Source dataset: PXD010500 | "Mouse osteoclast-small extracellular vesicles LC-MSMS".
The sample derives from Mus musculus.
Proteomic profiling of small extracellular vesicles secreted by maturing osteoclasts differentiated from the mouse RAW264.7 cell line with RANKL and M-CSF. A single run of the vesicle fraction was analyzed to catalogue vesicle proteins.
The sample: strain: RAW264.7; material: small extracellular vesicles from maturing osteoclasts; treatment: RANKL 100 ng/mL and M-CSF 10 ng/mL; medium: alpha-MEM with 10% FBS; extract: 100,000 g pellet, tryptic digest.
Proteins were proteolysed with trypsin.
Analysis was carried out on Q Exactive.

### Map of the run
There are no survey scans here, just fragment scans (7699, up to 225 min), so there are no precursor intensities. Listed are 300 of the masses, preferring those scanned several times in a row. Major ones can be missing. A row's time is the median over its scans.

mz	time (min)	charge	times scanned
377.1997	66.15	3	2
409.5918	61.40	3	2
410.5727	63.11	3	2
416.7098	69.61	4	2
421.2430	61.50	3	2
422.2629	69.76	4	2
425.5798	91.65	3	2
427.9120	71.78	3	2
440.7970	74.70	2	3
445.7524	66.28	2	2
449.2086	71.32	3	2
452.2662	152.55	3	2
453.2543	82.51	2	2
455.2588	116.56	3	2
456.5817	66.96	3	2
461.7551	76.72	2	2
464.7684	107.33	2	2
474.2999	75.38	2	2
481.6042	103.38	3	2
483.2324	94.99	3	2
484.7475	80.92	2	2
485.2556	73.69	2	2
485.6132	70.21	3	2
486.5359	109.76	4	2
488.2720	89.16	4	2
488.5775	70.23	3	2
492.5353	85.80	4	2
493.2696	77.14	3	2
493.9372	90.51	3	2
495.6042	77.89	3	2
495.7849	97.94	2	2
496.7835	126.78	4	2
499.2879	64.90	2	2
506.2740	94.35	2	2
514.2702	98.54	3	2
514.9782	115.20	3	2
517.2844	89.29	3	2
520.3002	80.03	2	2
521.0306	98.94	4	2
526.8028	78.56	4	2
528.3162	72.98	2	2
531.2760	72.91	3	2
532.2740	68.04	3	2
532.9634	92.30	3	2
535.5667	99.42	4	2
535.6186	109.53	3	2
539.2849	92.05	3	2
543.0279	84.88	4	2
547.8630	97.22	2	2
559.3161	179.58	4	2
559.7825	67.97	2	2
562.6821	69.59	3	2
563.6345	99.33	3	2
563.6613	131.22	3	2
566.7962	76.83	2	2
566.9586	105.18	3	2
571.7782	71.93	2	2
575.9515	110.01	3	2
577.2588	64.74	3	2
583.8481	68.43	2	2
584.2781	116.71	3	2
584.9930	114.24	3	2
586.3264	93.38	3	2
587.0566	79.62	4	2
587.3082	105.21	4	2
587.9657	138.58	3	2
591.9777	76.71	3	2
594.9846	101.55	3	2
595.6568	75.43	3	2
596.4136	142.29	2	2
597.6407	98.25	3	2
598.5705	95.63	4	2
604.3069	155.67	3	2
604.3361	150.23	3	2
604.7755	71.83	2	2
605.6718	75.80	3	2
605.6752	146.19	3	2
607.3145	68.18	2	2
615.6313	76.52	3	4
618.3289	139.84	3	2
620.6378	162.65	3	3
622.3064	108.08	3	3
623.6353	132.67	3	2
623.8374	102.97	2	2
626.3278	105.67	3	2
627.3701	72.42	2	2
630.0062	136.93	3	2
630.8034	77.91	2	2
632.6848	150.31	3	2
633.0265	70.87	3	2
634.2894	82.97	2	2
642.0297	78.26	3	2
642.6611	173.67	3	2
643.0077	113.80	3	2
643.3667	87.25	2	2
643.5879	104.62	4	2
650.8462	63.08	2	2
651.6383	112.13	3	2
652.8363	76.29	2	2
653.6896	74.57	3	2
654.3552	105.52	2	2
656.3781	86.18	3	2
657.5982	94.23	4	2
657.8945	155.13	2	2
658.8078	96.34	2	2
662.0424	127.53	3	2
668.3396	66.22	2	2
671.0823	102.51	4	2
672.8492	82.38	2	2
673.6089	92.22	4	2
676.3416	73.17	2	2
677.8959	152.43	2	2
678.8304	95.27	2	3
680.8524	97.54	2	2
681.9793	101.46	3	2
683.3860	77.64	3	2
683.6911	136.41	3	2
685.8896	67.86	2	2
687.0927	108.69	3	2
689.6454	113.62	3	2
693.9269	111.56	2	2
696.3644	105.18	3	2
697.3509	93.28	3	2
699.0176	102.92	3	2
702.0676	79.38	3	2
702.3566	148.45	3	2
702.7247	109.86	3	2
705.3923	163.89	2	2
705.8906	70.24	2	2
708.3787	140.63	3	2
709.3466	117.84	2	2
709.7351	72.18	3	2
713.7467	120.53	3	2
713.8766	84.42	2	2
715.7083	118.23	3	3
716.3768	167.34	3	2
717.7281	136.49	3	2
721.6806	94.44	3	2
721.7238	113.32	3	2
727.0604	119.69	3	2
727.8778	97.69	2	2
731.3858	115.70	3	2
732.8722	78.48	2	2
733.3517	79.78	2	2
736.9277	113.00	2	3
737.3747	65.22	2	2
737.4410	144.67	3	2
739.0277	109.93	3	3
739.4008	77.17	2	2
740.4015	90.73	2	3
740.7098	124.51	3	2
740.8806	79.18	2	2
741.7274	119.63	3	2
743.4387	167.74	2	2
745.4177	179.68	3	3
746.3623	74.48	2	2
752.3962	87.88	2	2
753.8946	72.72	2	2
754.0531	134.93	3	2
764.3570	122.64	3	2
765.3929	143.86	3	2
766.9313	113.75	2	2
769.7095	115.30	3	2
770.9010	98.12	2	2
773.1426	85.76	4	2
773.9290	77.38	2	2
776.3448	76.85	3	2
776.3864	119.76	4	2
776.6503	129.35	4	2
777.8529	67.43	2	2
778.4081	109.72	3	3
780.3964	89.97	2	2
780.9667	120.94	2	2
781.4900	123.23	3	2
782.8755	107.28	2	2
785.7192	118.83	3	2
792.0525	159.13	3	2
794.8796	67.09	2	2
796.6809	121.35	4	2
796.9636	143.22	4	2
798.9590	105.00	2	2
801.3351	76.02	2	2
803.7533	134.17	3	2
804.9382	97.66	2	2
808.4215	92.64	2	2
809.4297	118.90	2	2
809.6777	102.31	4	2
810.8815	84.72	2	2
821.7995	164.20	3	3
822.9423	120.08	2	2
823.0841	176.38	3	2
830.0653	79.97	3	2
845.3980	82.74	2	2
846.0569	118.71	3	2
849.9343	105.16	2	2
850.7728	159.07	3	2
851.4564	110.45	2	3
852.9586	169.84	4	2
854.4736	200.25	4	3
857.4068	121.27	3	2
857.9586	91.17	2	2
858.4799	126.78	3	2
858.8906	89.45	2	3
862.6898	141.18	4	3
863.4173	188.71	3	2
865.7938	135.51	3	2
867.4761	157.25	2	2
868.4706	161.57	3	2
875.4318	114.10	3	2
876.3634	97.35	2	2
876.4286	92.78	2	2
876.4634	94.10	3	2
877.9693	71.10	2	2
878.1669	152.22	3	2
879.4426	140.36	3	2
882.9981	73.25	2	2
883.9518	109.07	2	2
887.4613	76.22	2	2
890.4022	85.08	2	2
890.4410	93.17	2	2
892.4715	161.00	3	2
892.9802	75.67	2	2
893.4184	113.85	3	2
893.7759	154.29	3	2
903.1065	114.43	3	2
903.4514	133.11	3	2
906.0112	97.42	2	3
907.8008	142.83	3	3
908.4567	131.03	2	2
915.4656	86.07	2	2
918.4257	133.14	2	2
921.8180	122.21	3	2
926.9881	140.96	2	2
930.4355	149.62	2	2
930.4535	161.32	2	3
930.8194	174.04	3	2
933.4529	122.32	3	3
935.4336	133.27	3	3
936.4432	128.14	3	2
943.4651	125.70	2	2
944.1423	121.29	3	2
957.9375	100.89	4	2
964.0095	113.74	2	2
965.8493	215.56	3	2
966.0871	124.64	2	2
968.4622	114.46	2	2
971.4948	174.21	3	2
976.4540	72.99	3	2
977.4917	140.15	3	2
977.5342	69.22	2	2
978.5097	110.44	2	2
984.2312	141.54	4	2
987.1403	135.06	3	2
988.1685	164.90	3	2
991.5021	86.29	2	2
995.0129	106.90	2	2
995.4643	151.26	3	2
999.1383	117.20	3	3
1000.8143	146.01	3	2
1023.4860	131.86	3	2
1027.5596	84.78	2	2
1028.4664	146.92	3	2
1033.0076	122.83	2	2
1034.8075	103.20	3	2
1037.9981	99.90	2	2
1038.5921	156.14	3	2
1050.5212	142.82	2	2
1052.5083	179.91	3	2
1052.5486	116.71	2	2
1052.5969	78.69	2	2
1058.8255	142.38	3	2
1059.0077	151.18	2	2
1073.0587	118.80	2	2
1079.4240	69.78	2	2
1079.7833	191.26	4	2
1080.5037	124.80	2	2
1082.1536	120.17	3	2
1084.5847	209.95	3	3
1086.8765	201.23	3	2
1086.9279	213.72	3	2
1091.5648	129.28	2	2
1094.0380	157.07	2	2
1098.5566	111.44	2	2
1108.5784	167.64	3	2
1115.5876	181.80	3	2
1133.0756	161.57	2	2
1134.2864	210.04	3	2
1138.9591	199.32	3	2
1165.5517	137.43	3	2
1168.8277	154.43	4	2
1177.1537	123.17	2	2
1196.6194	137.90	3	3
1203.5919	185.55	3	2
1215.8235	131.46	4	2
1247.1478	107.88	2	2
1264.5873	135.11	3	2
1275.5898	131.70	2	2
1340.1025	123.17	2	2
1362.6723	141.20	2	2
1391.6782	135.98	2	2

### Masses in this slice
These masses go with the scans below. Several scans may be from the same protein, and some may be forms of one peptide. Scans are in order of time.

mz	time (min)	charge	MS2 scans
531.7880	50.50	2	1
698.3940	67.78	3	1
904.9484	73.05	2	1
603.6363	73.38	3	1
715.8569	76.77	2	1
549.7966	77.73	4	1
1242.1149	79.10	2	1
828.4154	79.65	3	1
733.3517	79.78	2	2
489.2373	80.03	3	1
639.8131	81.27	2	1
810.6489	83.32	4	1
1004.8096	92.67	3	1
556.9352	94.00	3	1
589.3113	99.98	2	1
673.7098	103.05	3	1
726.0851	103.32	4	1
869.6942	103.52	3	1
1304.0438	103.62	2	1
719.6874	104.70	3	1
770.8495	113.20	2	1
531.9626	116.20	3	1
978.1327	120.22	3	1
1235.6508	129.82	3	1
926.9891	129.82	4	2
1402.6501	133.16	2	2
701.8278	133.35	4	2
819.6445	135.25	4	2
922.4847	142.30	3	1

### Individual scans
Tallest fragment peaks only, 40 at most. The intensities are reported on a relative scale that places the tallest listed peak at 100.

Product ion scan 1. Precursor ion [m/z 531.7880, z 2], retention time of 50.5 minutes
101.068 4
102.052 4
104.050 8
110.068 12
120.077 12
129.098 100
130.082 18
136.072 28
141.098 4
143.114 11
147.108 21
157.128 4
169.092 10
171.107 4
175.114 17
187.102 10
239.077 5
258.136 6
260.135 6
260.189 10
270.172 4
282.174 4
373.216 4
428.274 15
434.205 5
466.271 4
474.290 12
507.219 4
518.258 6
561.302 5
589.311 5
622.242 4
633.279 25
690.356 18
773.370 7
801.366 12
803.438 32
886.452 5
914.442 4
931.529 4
Best hit: TVATVEDTVK (60%); or something unlisted (40%)
Peak annotations: y6 at 690.356

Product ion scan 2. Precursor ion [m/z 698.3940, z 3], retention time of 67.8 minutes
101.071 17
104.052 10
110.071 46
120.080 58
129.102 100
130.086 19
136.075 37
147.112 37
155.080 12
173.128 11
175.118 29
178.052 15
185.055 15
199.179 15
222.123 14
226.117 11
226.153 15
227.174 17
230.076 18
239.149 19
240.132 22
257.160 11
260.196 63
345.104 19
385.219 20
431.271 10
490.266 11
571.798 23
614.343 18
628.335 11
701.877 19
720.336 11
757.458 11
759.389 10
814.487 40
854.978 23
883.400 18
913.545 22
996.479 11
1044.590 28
Best hit: QKQPGVGPASVMVGNLVAGKR (90%)
Peak annotations: a1 at 101.071, immonium M at 104.052, b2-H2O++ at 120.080, y1 at 175.118, GPA internal at 226.117, b2-H2O at 239.149, b2-NH3 at 240.132, b2 at 257.160, b3 at 385.219, y4 at 431.271, y7 at 757.458, y8 at 814.487, y18++ at 854.978, y10 at 1044.590

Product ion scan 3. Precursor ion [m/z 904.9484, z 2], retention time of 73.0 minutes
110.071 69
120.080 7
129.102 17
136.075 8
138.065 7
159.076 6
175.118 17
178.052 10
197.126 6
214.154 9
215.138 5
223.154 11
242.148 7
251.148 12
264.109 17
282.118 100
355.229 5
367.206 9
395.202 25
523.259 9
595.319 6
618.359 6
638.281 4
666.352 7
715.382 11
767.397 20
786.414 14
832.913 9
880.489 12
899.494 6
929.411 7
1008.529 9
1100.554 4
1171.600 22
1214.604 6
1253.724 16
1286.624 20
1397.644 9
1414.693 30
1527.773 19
Best hit: SGHIQDYQITASSVFR (99%)
Peak annotations: immonium H at 110.071, immonium F at 120.080, immonium Y at 136.075, AS internal at 159.076, y1 at 175.118, IT-H2O internal at 197.126, IQ-CO internal at 214.154, IT internal at 215.138, HI-CO internal at 223.154, IQ internal at 242.148, HI internal at 251.148, b3-H2O at 264.109, b3 at 282.118, a4 at 367.206, b4 at 395.202, b5 at 523.259, y5 at 595.319, b6 at 638.281, y6 at 666.352, y7 at 767.397, y14++ at 832.913, y8 at 880.489, b8 at 929.411, y9 at 1008.529, y10 at 1171.600, y11 at 1286.624, y12-NH3 at 1397.644, y12 at 1414.693, y13 at 1527.773

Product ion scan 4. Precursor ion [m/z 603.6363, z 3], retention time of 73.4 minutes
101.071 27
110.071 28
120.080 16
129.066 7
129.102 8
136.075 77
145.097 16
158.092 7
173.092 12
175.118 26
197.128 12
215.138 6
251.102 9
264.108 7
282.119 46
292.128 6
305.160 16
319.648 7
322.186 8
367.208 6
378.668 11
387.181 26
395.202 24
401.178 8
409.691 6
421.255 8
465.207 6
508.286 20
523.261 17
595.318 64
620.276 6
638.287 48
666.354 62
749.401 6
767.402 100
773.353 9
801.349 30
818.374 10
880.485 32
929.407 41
The same neutral mass as scan 3, at another charge and at about the same time. Recurring here: that scan's b5, b6, b8, y1, y5, y6, y7 and y8.
Best hit: SGHIQDYQITASSVFR (99%)
Peak annotations: immonium Q at 101.071, immonium H at 110.071, immonium F at 120.080, immonium Y at 136.075, TA-CO internal at 145.097, y1-NH3 at 158.092, TA internal at 173.092, y1 at 175.118, IT-H2O internal at 197.128, IT internal at 215.138, b3-H2O at 264.108, b3 at 282.119, YQ internal at 292.128, y2-NH3 at 305.160, b6++ at 319.648, y2 at 322.186, a4 at 367.208, b4 at 395.202, b7++ at 401.178, y3 at 421.255, b8++ at 465.207, y4 at 508.286, b5 at 523.261, y5 at 595.318, b6-H2O at 620.276, b6 at 638.287, y6 at 666.354, y7 at 767.402, a7 at 773.353, b7 at 801.349, y8 at 880.485, b8 at 929.407

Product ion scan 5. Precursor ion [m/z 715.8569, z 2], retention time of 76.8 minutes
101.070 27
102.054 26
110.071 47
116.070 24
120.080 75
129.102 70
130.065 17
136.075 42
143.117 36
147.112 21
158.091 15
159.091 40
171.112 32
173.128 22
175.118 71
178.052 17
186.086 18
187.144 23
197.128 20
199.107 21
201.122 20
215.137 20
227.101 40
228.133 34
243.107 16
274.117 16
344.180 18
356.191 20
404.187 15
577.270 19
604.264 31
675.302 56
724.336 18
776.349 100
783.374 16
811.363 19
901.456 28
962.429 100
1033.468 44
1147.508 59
Best hit: GLINAWTAAENDR (99%)
Peak annotations: immonium E at 102.054, a2 at 143.117, y1-NH3 at 158.091, immonium W at 159.091, b2 at 171.112, y1 at 175.118, NA internal at 186.086, IN internal at 228.133, y3 at 404.187, y5 at 604.264, y6 at 675.302, y7 at 776.349, y8 at 962.429, y9 at 1033.468, y10 at 1147.508

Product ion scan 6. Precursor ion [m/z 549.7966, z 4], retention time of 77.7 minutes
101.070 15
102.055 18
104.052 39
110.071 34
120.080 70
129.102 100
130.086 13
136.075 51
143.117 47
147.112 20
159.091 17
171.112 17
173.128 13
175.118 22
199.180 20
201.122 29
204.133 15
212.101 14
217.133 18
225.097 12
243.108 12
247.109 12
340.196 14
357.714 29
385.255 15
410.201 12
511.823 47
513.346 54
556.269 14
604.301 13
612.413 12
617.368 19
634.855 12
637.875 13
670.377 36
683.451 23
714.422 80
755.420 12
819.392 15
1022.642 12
Best hit: QNLAEMGLAMDPNKAVPLRK (99%)
Peak annotations: a1 at 101.070, immonium E at 102.055, immonium M at 104.052, y1-H2O at 129.102, y1-NH3 at 130.086, y1 at 147.112, b2-H2O at 225.097, b2 at 243.108, PNK internal at 340.196, b4-NH3 at 410.201, y9++ at 511.823, y4 at 513.346, b5 at 556.269, y5 at 612.413, y11++ at 634.855, y12++ at 670.377, y6 at 683.451, y14++ at 755.420, y9 at 1022.642

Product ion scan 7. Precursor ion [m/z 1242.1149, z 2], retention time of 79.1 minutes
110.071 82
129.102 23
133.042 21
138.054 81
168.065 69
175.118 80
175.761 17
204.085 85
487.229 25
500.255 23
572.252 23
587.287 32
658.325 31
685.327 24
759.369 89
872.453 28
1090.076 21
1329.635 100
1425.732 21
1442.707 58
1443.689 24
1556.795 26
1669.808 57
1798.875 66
Best hit: C(+57.02)SGPLGIEGGIISNQQITASSTHR (90%)
Peak annotations: immonium H at 110.071, a1 at 133.042, y1 at 175.118, y4 at 500.255, b6 at 572.252, y5 at 587.287, y6 at 658.325, b7 at 685.327, y7 at 759.369, y8 at 872.453, y21++ at 1090.076, y12 at 1329.635, y13-NH3 at 1425.732, y13 at 1442.707, y17 at 1798.875

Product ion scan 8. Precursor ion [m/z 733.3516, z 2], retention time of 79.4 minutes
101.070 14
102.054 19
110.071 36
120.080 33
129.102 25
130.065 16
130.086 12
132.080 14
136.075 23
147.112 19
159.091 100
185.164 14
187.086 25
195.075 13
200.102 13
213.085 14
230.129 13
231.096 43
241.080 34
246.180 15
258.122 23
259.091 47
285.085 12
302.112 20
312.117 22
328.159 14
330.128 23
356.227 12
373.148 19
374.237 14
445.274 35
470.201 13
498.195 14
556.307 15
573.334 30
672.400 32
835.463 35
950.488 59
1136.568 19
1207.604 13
Best hit: EEAWDYVQAQVK (99%)
Peak annotations: immonium Q at 101.070, a1 at 102.054, y1-H2O at 129.102, y1-NH3 at 130.086, immonium Y at 136.075, y1 at 147.112, immonium W at 159.091, QA internal at 200.102, AW-CO internal at 230.129, a2 at 231.096, b2-H2O at 241.080, y2 at 246.180, AW internal at 258.122, b2 at 259.091, WD internal at 302.112, b3-H2O at 312.117, QAQ internal at 328.159, b3 at 330.128, y3-H2O at 356.227, AWD internal at 373.148, y3 at 374.237, y4 at 445.274, b4-H2O at 498.195, y5-NH3 at 556.307, y5 at 573.334, y6 at 672.400, y7 at 835.463, y8 at 950.488, y9 at 1136.568, y10 at 1207.604

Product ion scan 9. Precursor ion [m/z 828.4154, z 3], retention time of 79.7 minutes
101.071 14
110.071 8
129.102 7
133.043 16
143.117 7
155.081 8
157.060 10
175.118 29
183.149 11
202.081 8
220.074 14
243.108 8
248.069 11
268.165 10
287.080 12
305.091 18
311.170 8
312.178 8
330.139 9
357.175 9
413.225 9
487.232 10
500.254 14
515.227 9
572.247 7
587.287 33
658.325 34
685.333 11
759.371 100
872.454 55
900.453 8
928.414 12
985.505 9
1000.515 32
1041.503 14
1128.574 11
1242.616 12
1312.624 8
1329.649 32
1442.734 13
The same neutral mass as scan 7, at another charge. Recurring here: scan 7's y1, y4, y5, y6, y7, y8, y12 and y13.
Best hit: C(+57.02)SGPLGIEGGIISNQQITASSTHR (99%)
Peak annotations: immonium Q at 101.071, immonium H at 110.071, a1 at 133.043, GP internal at 155.081, y1 at 175.118, SN internal at 202.081, a2 at 220.074, NQ internal at 243.108, b2 at 248.069, GPL internal at 268.165, b3-H2O at 287.080, b3 at 305.091, y2 at 312.178, SNQ internal at 330.139, GIEG internal at 357.175, y3 at 413.225, a5 at 487.232, y4 at 500.254, b5 at 515.227, b6 at 572.247, y5 at 587.287, y6 at 658.325, b7 at 685.333, y7 at 759.371, y8 at 872.454, b10 at 928.414, y9 at 1000.515, b11 at 1041.503, y10 at 1128.574, y11 at 1242.616, y12-NH3 at 1312.624, y12 at 1329.649, y13 at 1442.734

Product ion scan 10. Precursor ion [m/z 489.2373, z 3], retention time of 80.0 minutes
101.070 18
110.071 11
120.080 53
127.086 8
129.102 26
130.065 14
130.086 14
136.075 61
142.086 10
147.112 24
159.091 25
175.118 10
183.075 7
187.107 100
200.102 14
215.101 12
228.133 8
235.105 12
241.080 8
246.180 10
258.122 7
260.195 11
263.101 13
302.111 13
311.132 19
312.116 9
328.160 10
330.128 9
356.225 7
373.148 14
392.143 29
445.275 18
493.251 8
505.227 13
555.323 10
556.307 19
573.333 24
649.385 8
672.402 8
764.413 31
Same neutral mass as scan 8, at another charge. Shared peaks include scan 8's b3, y1, y2, y4, y5 and y6.
Best hit: EEAWDYVQAQVK (99%)
Peak annotations: immonium Q at 101.070, y1-H2O at 129.102, y1-NH3 at 130.086, immonium Y at 136.075, y1 at 147.112, immonium W at 159.091, b2-H2O at 241.080, y2 at 246.180, b3-H2O at 312.116, QAQ internal at 328.160, b3 at 330.128, y3-H2O at 356.225, AWD internal at 373.148, y4 at 445.275, y5-NH3 at 556.307, y5 at 573.333, y6 at 672.402

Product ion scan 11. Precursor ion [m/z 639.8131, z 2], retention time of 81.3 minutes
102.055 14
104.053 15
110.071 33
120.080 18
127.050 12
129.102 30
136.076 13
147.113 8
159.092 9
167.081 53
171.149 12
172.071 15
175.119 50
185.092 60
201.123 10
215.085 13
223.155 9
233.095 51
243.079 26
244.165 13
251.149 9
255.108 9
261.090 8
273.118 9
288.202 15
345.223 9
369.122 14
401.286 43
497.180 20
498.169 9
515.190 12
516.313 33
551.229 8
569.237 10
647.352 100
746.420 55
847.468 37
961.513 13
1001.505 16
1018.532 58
Best hit: EMGNTVMDIIR (99%)
Peak annotations: a1 at 102.055, immonium M at 104.053, GN internal at 172.071, y1 at 175.119, TV internal at 201.123, a2 at 233.095, b2-H2O at 243.079, GNT-H2O internal at 255.108, b2 at 261.090, GNT internal at 273.118, y2 at 288.202, y3 at 401.286, b5-H2O at 515.190, y4 at 516.313, y5 at 647.352, y6 at 746.420, y7 at 847.468, y8 at 961.513, y9-NH3 at 1001.505, y9 at 1018.532

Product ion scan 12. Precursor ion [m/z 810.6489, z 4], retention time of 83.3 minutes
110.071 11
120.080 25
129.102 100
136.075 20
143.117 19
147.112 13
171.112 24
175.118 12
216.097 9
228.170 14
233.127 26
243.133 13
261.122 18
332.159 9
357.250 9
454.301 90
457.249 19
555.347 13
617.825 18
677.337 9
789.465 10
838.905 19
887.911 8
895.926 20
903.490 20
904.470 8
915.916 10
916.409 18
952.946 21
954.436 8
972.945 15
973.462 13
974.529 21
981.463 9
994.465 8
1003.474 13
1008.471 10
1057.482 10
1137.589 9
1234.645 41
Best hit: VKGTNEEMVFRGNVDNNTPYANSFTPPIK (90%)
Peak annotations: immonium F at 120.080, y1-H2O at 129.102, immonium Y at 136.075, y1 at 147.112, TN internal at 216.097, b2 at 228.170, PY-CO internal at 233.127, PY internal at 261.122, PYA internal at 332.159, y3 at 357.250, y4 at 454.301, y5 at 555.347, y11++ at 617.825, b15++ at 838.905, b16++ at 895.926, y8 at 903.490, b17++ at 952.946, y9 at 974.529, b18-H2O++ at 994.465, b18++ at 1003.474, y10 at 1137.589, y11 at 1234.645

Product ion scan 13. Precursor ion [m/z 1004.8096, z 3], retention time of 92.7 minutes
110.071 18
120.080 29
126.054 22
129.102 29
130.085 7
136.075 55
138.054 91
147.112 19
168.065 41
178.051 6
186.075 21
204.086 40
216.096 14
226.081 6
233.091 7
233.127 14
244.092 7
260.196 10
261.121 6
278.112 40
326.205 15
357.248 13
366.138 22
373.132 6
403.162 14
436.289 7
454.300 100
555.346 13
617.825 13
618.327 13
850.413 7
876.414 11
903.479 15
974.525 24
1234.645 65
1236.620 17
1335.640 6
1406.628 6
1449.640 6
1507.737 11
Against scan 12, this peptide measures about 227.16 Da lighter. Shared peaks include that scan's y1, y3, y4, y5, y8, y9, y11 and y11++.
Best hit: GTNEEMVFRGNVDNNTPYANSFTPPIK (90%)
Peak annotations: immonium F at 120.080, y1-H2O at 129.102, y1-NH3 at 130.085, immonium Y at 136.075, y1 at 147.112, TN internal at 216.096, NE-H2O internal at 226.081, PY-CO internal at 233.127, NE internal at 244.092, y2 at 260.196, PY internal at 261.121, y3 at 357.248, NEE internal at 373.132, y4-H2O at 436.289, y4 at 454.300, y5 at 555.346, y11++ at 617.825, y11++ isotope at 618.327, y8 at 903.479, y9 at 974.525, y11 at 1234.645, b13 at 1449.640

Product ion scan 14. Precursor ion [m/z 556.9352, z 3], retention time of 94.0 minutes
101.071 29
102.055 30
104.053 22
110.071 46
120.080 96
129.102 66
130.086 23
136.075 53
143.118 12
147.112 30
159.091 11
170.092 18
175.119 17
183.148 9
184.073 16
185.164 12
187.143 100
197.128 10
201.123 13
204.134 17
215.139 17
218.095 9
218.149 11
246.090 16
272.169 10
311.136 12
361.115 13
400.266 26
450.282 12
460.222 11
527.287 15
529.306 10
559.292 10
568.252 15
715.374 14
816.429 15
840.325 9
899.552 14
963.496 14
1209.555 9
Best hit: TLNMDMFTWEPRK (99%)
Peak annotations: immonium E at 102.055, immonium M at 104.053, immonium F at 120.080, y1-H2O at 129.102, y1-NH3 at 130.086, y1 at 147.112, immonium W at 159.091, a2 at 187.143, b2-H2O at 197.128, b2 at 215.139, NM-CO internal at 218.095, NM internal at 246.090, NMD internal at 361.115, y3 at 400.266, b4 at 460.222, y4 at 529.306, y5 at 715.374, y6 at 816.429, y7 at 963.496, y9 at 1209.555

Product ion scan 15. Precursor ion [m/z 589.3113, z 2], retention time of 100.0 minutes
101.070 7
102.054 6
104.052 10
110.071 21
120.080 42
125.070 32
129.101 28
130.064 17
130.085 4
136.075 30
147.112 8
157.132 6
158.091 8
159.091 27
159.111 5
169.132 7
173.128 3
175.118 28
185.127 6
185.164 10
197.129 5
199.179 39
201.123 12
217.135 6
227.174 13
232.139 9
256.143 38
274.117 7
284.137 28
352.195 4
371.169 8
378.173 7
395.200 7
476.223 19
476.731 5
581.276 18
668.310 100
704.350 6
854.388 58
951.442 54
Best hit: ILPWSWYGR (99%)
Peak annotations: immonium Y at 136.075, y1-NH3 at 158.091, immonium W at 159.091, y1 at 175.118, a2 at 199.179, b2 at 227.174, y2 at 232.139, PW-CO internal at 256.143, WS internal at 274.117, PW internal at 284.137, PWS internal at 371.169, y3-NH3 at 378.173, y3 at 395.200, y7++ at 476.223, y4 at 581.276, y5 at 668.310, y6 at 854.388, y7 at 951.442

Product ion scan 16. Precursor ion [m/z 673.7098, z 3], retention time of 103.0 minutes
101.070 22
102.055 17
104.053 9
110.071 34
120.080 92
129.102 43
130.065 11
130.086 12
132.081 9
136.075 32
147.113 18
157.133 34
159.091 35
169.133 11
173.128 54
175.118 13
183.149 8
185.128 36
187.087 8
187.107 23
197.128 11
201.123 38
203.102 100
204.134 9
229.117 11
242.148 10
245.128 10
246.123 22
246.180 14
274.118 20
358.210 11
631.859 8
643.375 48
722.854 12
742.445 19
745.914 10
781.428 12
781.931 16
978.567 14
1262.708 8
Best hit: IASWADIVNAHVVPGSGVVK (90%)
Peak annotations: immonium H at 110.071, y1-H2O at 129.102, y1-NH3 at 130.086, y1 at 147.113, a2 at 157.133, immonium W at 159.091, y3++ at 173.128, b2 at 185.128, y2 at 246.180, y13++ at 631.859, y7 at 643.375, y8 at 742.445, y15++ at 745.914, y16++ at 781.428, y16++ isotope at 781.931, y10 at 978.567, y13 at 1262.708

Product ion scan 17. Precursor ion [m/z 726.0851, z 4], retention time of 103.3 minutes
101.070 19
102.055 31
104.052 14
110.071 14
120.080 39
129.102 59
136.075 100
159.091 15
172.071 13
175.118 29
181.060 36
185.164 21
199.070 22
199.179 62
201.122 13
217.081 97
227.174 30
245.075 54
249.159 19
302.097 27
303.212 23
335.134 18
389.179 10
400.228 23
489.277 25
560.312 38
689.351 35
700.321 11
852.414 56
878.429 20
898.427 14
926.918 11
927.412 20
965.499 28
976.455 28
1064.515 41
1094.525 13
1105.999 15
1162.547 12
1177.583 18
Best hit: DEGNYLDDALMKQDAQELYEAGEKR (90%)
Peak annotations: immonium Q at 101.070, immonium E at 102.055, immonium M at 104.052, immonium Y at 136.075, GN internal at 172.071, y1 at 175.118, a2 at 217.081, b2 at 245.075, b3 at 302.097, y2 at 303.212, GNY internal at 335.134, y4 at 489.277, y5 at 560.312, y6 at 689.351, y7 at 852.414, y15++ at 898.427, y8 at 965.499

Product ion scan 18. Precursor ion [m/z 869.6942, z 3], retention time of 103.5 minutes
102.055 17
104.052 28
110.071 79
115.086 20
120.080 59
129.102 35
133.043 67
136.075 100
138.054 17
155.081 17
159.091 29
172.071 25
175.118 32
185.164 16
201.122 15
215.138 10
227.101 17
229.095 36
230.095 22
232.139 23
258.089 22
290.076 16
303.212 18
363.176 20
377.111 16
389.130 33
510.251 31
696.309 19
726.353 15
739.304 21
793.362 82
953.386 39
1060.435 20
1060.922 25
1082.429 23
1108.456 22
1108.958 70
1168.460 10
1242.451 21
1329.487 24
Best hit: NGGIC(+57.02)TDLVANYSC(+57.02)EC(+57.02)PGEFMGR (99%)
Peak annotations: immonium E at 102.055, immonium M at 104.052, immonium F at 120.080, immonium C(cam) at 133.043, immonium Y at 136.075, PG internal at 155.081, b2 at 172.071, y1 at 175.118, b3 at 229.095, C(+57.02)P-CO internal at 230.095, y2 at 232.139, C(+57.02)P internal at 258.089, C(+57.02)E internal at 290.076, y3 at 363.176, C(+57.02)TD internal at 377.111, y4 at 510.251, y6 at 696.309, y7 at 793.362, y8 at 953.386, y9 at 1082.429, y10 at 1242.451, y11 at 1329.487

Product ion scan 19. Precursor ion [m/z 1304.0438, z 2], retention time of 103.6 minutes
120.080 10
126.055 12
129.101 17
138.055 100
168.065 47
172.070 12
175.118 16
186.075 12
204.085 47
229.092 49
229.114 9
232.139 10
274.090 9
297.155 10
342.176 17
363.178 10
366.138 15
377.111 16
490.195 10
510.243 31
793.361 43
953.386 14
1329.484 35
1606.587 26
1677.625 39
The same neutral mass as scan 18, in a different charge state and at about the same time. The peaks in common include scan 18's b3, y1, y2, y3, y4, y7, y8 and y11.
Best hit: NGGIC(+57.02)TDLVANYSC(+57.02)EC(+57.02)PGEFMGR (99%)
Peak annotations: immonium F at 120.080, b2 at 172.070, y1 at 175.118, b3 at 229.092, DL internal at 229.114, y2 at 232.139, b4 at 342.176, y3 at 363.178, C(+57.02)TD internal at 377.111, IC(+57.02)TD internal at 490.195, y4 at 510.243, y7 at 793.361, y8 at 953.386, y11 at 1329.484, y13 at 1606.587, y14 at 1677.625

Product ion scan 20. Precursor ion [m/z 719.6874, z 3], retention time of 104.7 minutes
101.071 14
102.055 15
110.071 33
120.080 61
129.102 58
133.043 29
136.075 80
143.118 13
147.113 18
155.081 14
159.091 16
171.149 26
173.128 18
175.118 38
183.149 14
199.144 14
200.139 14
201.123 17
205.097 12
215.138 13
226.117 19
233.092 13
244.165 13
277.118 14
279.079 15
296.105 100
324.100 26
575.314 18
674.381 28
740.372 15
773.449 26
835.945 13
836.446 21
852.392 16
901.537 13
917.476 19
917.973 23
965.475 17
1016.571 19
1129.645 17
Best hit: C(+57.02)YYC(+57.02)NGPILDKVVTALDR (99%)
Peak annotations: a1 at 133.043, immonium Y at 136.075, GP internal at 155.081, VV-CO internal at 171.149, VT-CO internal at 173.128, y1 at 175.118, VV internal at 199.144, VT internal at 201.123, a2 at 296.105, b2 at 324.100, y5 at 575.314, y6 at 674.381, y7 at 773.449, y15++ at 835.945, y15++ isotope at 836.446, y8 at 901.537, y16++ at 917.476, y16++ isotope at 917.973, y9 at 1016.571, y10 at 1129.645

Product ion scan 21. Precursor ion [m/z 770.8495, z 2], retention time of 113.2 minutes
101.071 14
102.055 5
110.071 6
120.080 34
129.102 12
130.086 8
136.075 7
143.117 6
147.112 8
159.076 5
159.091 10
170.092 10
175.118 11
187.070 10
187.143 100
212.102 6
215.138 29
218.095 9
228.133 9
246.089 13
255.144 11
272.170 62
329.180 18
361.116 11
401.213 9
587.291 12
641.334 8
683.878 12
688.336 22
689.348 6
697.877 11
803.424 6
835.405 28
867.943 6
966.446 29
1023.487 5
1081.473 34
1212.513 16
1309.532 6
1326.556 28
Compared with scan 14, the neutral mass is about 128.10 Da lighter. Recurring here: that scan's b2. Moved by the same mass: that scan's y3 to 272.170 (y2 here), y4 to 401.213 (y3 here), y6 to 688.336 (y5 here), y7 to 835.405 (y6 here), y9 to 1081.473 (y8 here).
Best hit: TLNMDMFTWEPR (99%)
Peak annotations: immonium E at 102.055, immonium F at 120.080, immonium W at 159.091, y1 at 175.118, a2 at 187.143, b2 at 215.138, NM-CO internal at 218.095, LN internal at 228.133, NM internal at 246.089, y2-NH3 at 255.144, y2 at 272.170, b3 at 329.180, NMD internal at 361.116, y3 at 401.213, y4 at 587.291, y5 at 688.336, y6 at 835.405, y7 at 966.446, y8 at 1081.473, y9 at 1212.513, y10-NH3 at 1309.532, y10 at 1326.556

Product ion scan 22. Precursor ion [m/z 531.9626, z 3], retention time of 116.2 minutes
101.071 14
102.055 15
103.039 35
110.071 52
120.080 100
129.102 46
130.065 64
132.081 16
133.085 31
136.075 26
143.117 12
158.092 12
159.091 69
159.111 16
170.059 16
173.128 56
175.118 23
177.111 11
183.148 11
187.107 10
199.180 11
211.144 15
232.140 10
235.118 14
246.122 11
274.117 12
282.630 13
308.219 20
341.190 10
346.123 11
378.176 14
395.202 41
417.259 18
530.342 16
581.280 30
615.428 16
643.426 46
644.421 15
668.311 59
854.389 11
Against scan 15, the neutral mass is about 416.26 Da heavier. Shared peaks include that scan's y1, y2, y3, y4, y5 and y6. Shifted by that mass: scan 15's b2 to 643.426 (b5 here).
Best hit: FIRILPWSWYGR (99%)
Peak annotations: immonium F at 120.080, immonium Y at 136.075, y1-NH3 at 158.092, immonium W at 159.091, y1 at 175.118, LP-CO internal at 183.148, LP internal at 211.144, y2 at 232.140, WS-CO internal at 246.122, WS internal at 274.117, y4-NH3++ at 282.630, y3-NH3 at 378.176, y3 at 395.202, b3 at 417.259, b4 at 530.342, y4 at 581.280, a5 at 615.428, b5 at 643.426, y5 at 668.311, y6 at 854.389

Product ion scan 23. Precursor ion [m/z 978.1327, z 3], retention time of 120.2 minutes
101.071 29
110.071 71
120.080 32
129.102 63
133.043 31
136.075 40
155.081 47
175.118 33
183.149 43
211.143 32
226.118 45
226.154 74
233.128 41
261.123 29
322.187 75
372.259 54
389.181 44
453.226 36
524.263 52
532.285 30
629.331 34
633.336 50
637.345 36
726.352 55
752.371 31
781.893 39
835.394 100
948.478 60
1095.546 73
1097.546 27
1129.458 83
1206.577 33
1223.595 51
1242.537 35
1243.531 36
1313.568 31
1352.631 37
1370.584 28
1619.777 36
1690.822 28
Best hit: AIHMALDC(+57.02)C(+57.02)GIAGPLEQFISDTC(+57.02)PKK (99%)
Peak annotations: immonium Q at 101.071, immonium H at 110.071, immonium F at 120.080, y1-H2O at 129.102, immonium C(cam) at 133.043, GP internal at 155.081, PL-CO internal at 183.149, PL internal at 211.143, AGP internal at 226.118, PK internal at 226.154, b3 at 322.187, y3 at 372.259, b4 at 453.226, b5 at 524.263, y4 at 532.285, y5 at 633.336, b6 at 637.345, b7 at 752.371, y13++ at 781.893, y7 at 835.394, y8 at 948.478, y9 at 1095.546, b10 at 1129.458, y10-NH3 at 1206.577, y10 at 1223.595, b11 at 1242.537, b11 isotope at 1243.531, b12 at 1313.568, y11 at 1352.631, b13 at 1370.584, y15 at 1690.822

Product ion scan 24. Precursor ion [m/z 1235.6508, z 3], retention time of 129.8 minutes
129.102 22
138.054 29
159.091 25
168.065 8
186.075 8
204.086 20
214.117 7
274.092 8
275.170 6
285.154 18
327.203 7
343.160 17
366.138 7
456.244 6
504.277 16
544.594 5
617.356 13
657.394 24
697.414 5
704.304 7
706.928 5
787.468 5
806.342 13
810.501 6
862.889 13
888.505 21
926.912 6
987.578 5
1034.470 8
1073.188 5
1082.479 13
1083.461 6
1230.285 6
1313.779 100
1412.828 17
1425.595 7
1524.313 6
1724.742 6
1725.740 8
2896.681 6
Best hit: VNAWTSGHNDQSQWLQVDLLVPTKVTGIITQGAK (90%)
Peak annotations: y1-H2O at 129.102, immonium W at 159.091, b2 at 214.117, y3 at 275.170, b3 at 285.154, PTK internal at 327.203, QVD internal at 343.160, LQVD internal at 456.244, y5 at 504.277, y6 at 617.356, y13++ at 657.394, b13-H2O++ at 704.304, y14++ at 706.928, y8 at 787.468, b14++ at 806.342, b15++ at 862.889, y9 at 888.505, b16++ at 926.912, y10 at 987.578, b10 at 1082.479, y13 at 1313.779, y14 at 1412.828, b13 at 1425.595, b15 at 1724.742, b15 isotope at 1725.740

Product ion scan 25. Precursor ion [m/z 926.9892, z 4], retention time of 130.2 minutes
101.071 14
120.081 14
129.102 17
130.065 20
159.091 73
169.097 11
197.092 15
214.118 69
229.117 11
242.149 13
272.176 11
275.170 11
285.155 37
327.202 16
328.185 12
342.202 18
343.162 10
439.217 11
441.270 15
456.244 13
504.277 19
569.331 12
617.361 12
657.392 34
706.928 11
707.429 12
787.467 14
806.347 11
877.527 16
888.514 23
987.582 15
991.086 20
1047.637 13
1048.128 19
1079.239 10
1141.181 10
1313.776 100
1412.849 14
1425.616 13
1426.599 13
The same neutral mass as scan 24, at another charge and at about the same time. The peaks in common include that scan's y6, y8, y9, y10, y13, y13++, y14 and y14++.
Best hit: VNAWTSGHNDQSQWLQVDLLVPTKVTGIITQGAK (90%)
Peak annotations: immonium Q at 101.071, y1-H2O at 129.102, immonium W at 159.091, b2-NH3 at 197.092, b2 at 214.118, DL internal at 229.117, LQ internal at 242.149, y3 at 275.170, b3 at 285.155, PTK internal at 327.202, VDL internal at 328.185, DLL internal at 342.202, QVD internal at 343.162, VDLL internal at 441.270, LQVD internal at 456.244, y5 at 504.277, y6 at 617.361, y13++ at 657.392, y14++ at 706.928, y14++ isotope at 707.429, y8 at 787.467, b14++ at 806.347, y17++ at 877.527, y9 at 888.514, y10 at 987.582, y19++ at 991.086, y20++ at 1047.637, y13 at 1313.776, y14 at 1412.849, b13 at 1425.616

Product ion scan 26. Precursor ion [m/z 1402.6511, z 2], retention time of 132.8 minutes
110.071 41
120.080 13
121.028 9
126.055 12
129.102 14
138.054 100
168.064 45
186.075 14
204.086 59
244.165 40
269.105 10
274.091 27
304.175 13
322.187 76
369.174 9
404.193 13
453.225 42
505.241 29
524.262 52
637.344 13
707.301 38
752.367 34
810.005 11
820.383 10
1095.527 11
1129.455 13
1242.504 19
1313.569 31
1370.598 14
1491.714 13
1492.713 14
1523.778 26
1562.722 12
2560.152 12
Relative to scan 23, the neutral mass is about 128.09 Da lighter. The peaks in common include scan 23's b3, b4, b5, b6, b7, b10, b12 and b13. Shifted by that mass: scan 23's y3 to 244.165 (y2 here), y4 to 404.193 (y3 here), y5 to 505.241 (y4 here), y7 to 707.301 (y6 here), y8 to 820.383 (y7 here).
Best hit: AIHMALDC(+57.02)C(+57.02)GIAGPLEQFISDTC(+57.02)PK (99%)
Peak annotations: immonium H at 110.071, immonium F at 120.080, y1-H2O at 129.102, y2 at 244.165, HM internal at 269.105, b3-H2O at 304.175, b3 at 322.187, y3 at 404.193, b4 at 453.225, y4 at 505.241, b5 at 524.262, b6 at 637.344, y6 at 707.301, b7 at 752.367, y7 at 820.383, y9 at 1095.527, b10 at 1129.455, b12 at 1313.569, b13 at 1370.598, y13 at 1491.714, y13 isotope at 1492.713, y14 at 1562.722

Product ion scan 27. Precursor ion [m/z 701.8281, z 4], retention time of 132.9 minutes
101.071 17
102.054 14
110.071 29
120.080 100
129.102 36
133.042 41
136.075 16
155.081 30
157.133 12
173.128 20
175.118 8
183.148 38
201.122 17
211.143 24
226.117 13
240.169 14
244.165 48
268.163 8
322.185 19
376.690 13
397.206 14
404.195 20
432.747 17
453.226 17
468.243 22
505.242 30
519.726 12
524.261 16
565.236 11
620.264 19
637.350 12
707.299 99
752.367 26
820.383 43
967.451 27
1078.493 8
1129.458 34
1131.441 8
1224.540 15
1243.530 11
The same neutral mass as scan 26, in a different charge state and at about the same time. Shared peaks include scan 26's b6, b7, b10, y2, y3, y4, y6 and y7.
Best hit: AIHMALDC(+57.02)C(+57.02)GIAGPLEQFISDTC(+57.02)PK (99%)
Peak annotations: immonium Q at 101.071, immonium E at 102.054, immonium H at 110.071, immonium F at 120.080, y1-H2O at 129.102, immonium C(cam) at 133.042, GP internal at 155.081, a2 at 157.133, IS-CO internal at 173.128, PL-CO internal at 183.148, IS internal at 201.122, PL internal at 211.143, AGP internal at 226.117, y2 at 244.165, GPL internal at 268.163, b3 at 322.185, b7++ at 376.690, GPLE internal at 397.206, y3 at 404.195, b4 at 453.226, PLEQ internal at 468.243, y4 at 505.242, b5 at 524.261, b10++ at 565.236, y5 at 620.264, b6 at 637.350, y6 at 707.299, b7 at 752.367, y7 at 820.383, y8 at 967.451, y9-NH3 at 1078.493, b10 at 1129.458, y10 at 1224.540

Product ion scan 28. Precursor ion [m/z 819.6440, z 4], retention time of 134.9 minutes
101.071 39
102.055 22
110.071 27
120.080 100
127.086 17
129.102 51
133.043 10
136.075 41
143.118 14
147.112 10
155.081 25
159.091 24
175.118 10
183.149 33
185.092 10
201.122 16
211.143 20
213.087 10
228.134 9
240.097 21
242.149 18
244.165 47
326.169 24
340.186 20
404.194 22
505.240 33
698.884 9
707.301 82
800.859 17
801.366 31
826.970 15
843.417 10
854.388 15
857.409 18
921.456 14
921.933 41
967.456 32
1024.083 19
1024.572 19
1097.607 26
Against scan 26, the neutral mass is about 471.26 Da heavier. Recurring here: scan 26's y2, y3, y4 and y6.
Best hit: ETLKAIHMALDC(+57.02)C(+57.02)GIAGPLEQFISDTC(+57.02)PK (90%)
Peak annotations: immonium Q at 101.071, a1 at 102.055, immonium H at 110.071, immonium F at 120.080, GP-CO internal at 127.086, y1-H2O at 129.102, immonium C(cam) at 133.043, y1 at 147.112, GP internal at 155.081, PL-CO internal at 183.149, IS internal at 201.122, PL internal at 211.143, b2-H2O at 213.087, GIA internal at 242.149, y2 at 244.165, b3-H2O at 326.169, PLE internal at 340.186, y3 at 404.194, y4 at 505.240, y6 at 707.301, b14++ at 800.859, b14++ isotope at 801.366, b15++ at 857.409, y8 at 967.456

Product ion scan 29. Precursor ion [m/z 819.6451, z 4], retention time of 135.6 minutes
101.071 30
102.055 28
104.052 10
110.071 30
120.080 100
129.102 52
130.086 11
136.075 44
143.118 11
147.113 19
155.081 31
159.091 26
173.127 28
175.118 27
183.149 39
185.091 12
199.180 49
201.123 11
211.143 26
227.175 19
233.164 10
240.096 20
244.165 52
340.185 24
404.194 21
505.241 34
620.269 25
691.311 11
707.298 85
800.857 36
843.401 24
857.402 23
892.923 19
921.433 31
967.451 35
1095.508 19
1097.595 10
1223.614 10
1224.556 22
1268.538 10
Same precursor as scan 28. Recurring here: that scan's b14++, b15++, y1, y2, y3, y4, y6 and y8.
Best hit: ETLKAIHMALDC(+57.02)C(+57.02)GIAGPLEQFISDTC(+57.02)PK (90%)
Peak annotations: immonium Q at 101.071, a1 at 102.055, immonium M at 104.052, immonium H at 110.071, immonium F at 120.080, y1-H2O at 129.102, y1-NH3 at 130.086, y1 at 147.113, GP internal at 155.081, IS-CO internal at 173.127, PL-CO internal at 183.149, IS internal at 201.123, PL internal at 211.143, y2 at 244.165, PLE internal at 340.185, y3 at 404.194, y4 at 505.241, y5 at 620.269, y6 at 707.298, b14++ at 800.857, b15++ at 857.402, b16++ at 892.923, b17++ at 921.433, y8 at 967.451, y9 at 1095.508, y10 at 1224.556

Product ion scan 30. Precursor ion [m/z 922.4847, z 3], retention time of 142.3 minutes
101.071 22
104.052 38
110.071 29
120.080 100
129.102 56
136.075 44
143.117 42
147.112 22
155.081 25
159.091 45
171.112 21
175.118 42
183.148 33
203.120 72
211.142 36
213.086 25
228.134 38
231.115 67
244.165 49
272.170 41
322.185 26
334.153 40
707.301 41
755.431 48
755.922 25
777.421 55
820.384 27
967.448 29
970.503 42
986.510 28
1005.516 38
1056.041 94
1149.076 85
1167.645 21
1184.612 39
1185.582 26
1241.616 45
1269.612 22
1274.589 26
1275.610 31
Best hit: GLINAWTAAENDRWPWIQINLQR (90%)
Peak annotations: immonium Q at 101.071, a2 at 143.117, immonium W at 159.091, b2 at 171.112, y1 at 175.118, y11++ at 755.431, y16++ at 1005.516, y17++ at 1056.041, y18++ at 1149.076, y9 at 1167.645, y20++ at 1241.616

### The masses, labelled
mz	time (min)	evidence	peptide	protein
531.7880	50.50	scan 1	TVATVEDTVK (uncertain)	-
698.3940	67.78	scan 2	QKQPGVGPASVMVGNLVAGKR	Dip2b
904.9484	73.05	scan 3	SGHIQDYQITASSVFR	Edil3
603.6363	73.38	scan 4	SGHIQDYQITASSVFR	Edil3
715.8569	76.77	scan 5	GLINAWTAAENDR	Edil3
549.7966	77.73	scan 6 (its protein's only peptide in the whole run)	QNLAEMGLAMDPNKAVPLRK	Nop16 (rests on one peptide)
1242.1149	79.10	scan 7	C(+57.02)SGPLGIEGGIISNQQITASSTHR	Edil3
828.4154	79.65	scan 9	C(+57.02)SGPLGIEGGIISNQQITASSTHR	Edil3
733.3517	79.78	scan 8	EEAWDYVQAQVK	Cd82
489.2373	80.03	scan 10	EEAWDYVQAQVK	Cd82
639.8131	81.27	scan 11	EMGNTVMDIIR	Cd82
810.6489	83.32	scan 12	VKGTNEEMVFRGNVDNNTPYANSFTPPIK	Edil3
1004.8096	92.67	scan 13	GTNEEMVFRGNVDNNTPYANSFTPPIK	Edil3
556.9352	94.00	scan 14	TLNMDMFTWEPRK	Edil3
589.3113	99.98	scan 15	ILPWSWYGR	Edil3
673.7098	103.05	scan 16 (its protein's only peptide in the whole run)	IASWADIVNAHVVPGSGVVK	Umps (rests on one peptide)
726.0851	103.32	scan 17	DEGNYLDDALMKQDAQELYEAGEKR	Anxa4
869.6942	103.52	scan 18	NGGIC(+57.02)TDLVANYSC(+57.02)EC(+57.02)PGEFMGR	Edil3
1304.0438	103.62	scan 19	NGGIC(+57.02)TDLVANYSC(+57.02)EC(+57.02)PGEFMGR	Edil3
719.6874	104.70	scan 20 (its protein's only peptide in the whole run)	C(+57.02)YYC(+57.02)NGPILDKVVTALDR	Pxn (rests on one peptide)
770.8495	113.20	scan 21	TLNMDMFTWEPR	Edil3
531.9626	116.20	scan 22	FIRILPWSWYGR	Edil3
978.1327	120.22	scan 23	AIHMALDC(+57.02)C(+57.02)GIAGPLEQFISDTC(+57.02)PKK	Cd9
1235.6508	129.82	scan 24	VNAWTSGHNDQSQWLQVDLLVPTKVTGIITQGAK	Edil3
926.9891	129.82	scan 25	VNAWTSGHNDQSQWLQVDLLVPTKVTGIITQGAK	Edil3
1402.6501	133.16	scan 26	AIHMALDC(+57.02)C(+57.02)GIAGPLEQFISDTC(+57.02)PK	Cd9
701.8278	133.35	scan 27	AIHMALDC(+57.02)C(+57.02)GIAGPLEQFISDTC(+57.02)PK	Cd9
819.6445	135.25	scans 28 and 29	ETLKAIHMALDC(+57.02)C(+57.02)GIAGPLEQFISDTC(+57.02)PK	Cd9
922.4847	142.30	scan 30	GLINAWTAAENDRWPWIQINLQR	Edil3

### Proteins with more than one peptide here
- Scans 3, 4, 5, 7, 9, 12, 13, 14, 15, 18, 19, 21, 22, 24, 25 and 30: 12 peptides of EGF-like repeat and discoidin I-like domain-containing protein 3 (Edil3, O35474). These scans cover residues 130-152, 158-181, 200-222, 262-290, 327-355, 364-397 and 455-466 of its 480 residues.
- Scans 8, 10 and 11: 2 peptides of CD82 antigen (Cd82, P40237). These scans cover residues 116-126 and 137-148 of its 266 residues.
- Scans 23, 26, 27, 28 and 29: 3 peptides of CD9 antigen (Cd9, P40240). These scans cover residues 139-168 of its 226 residues.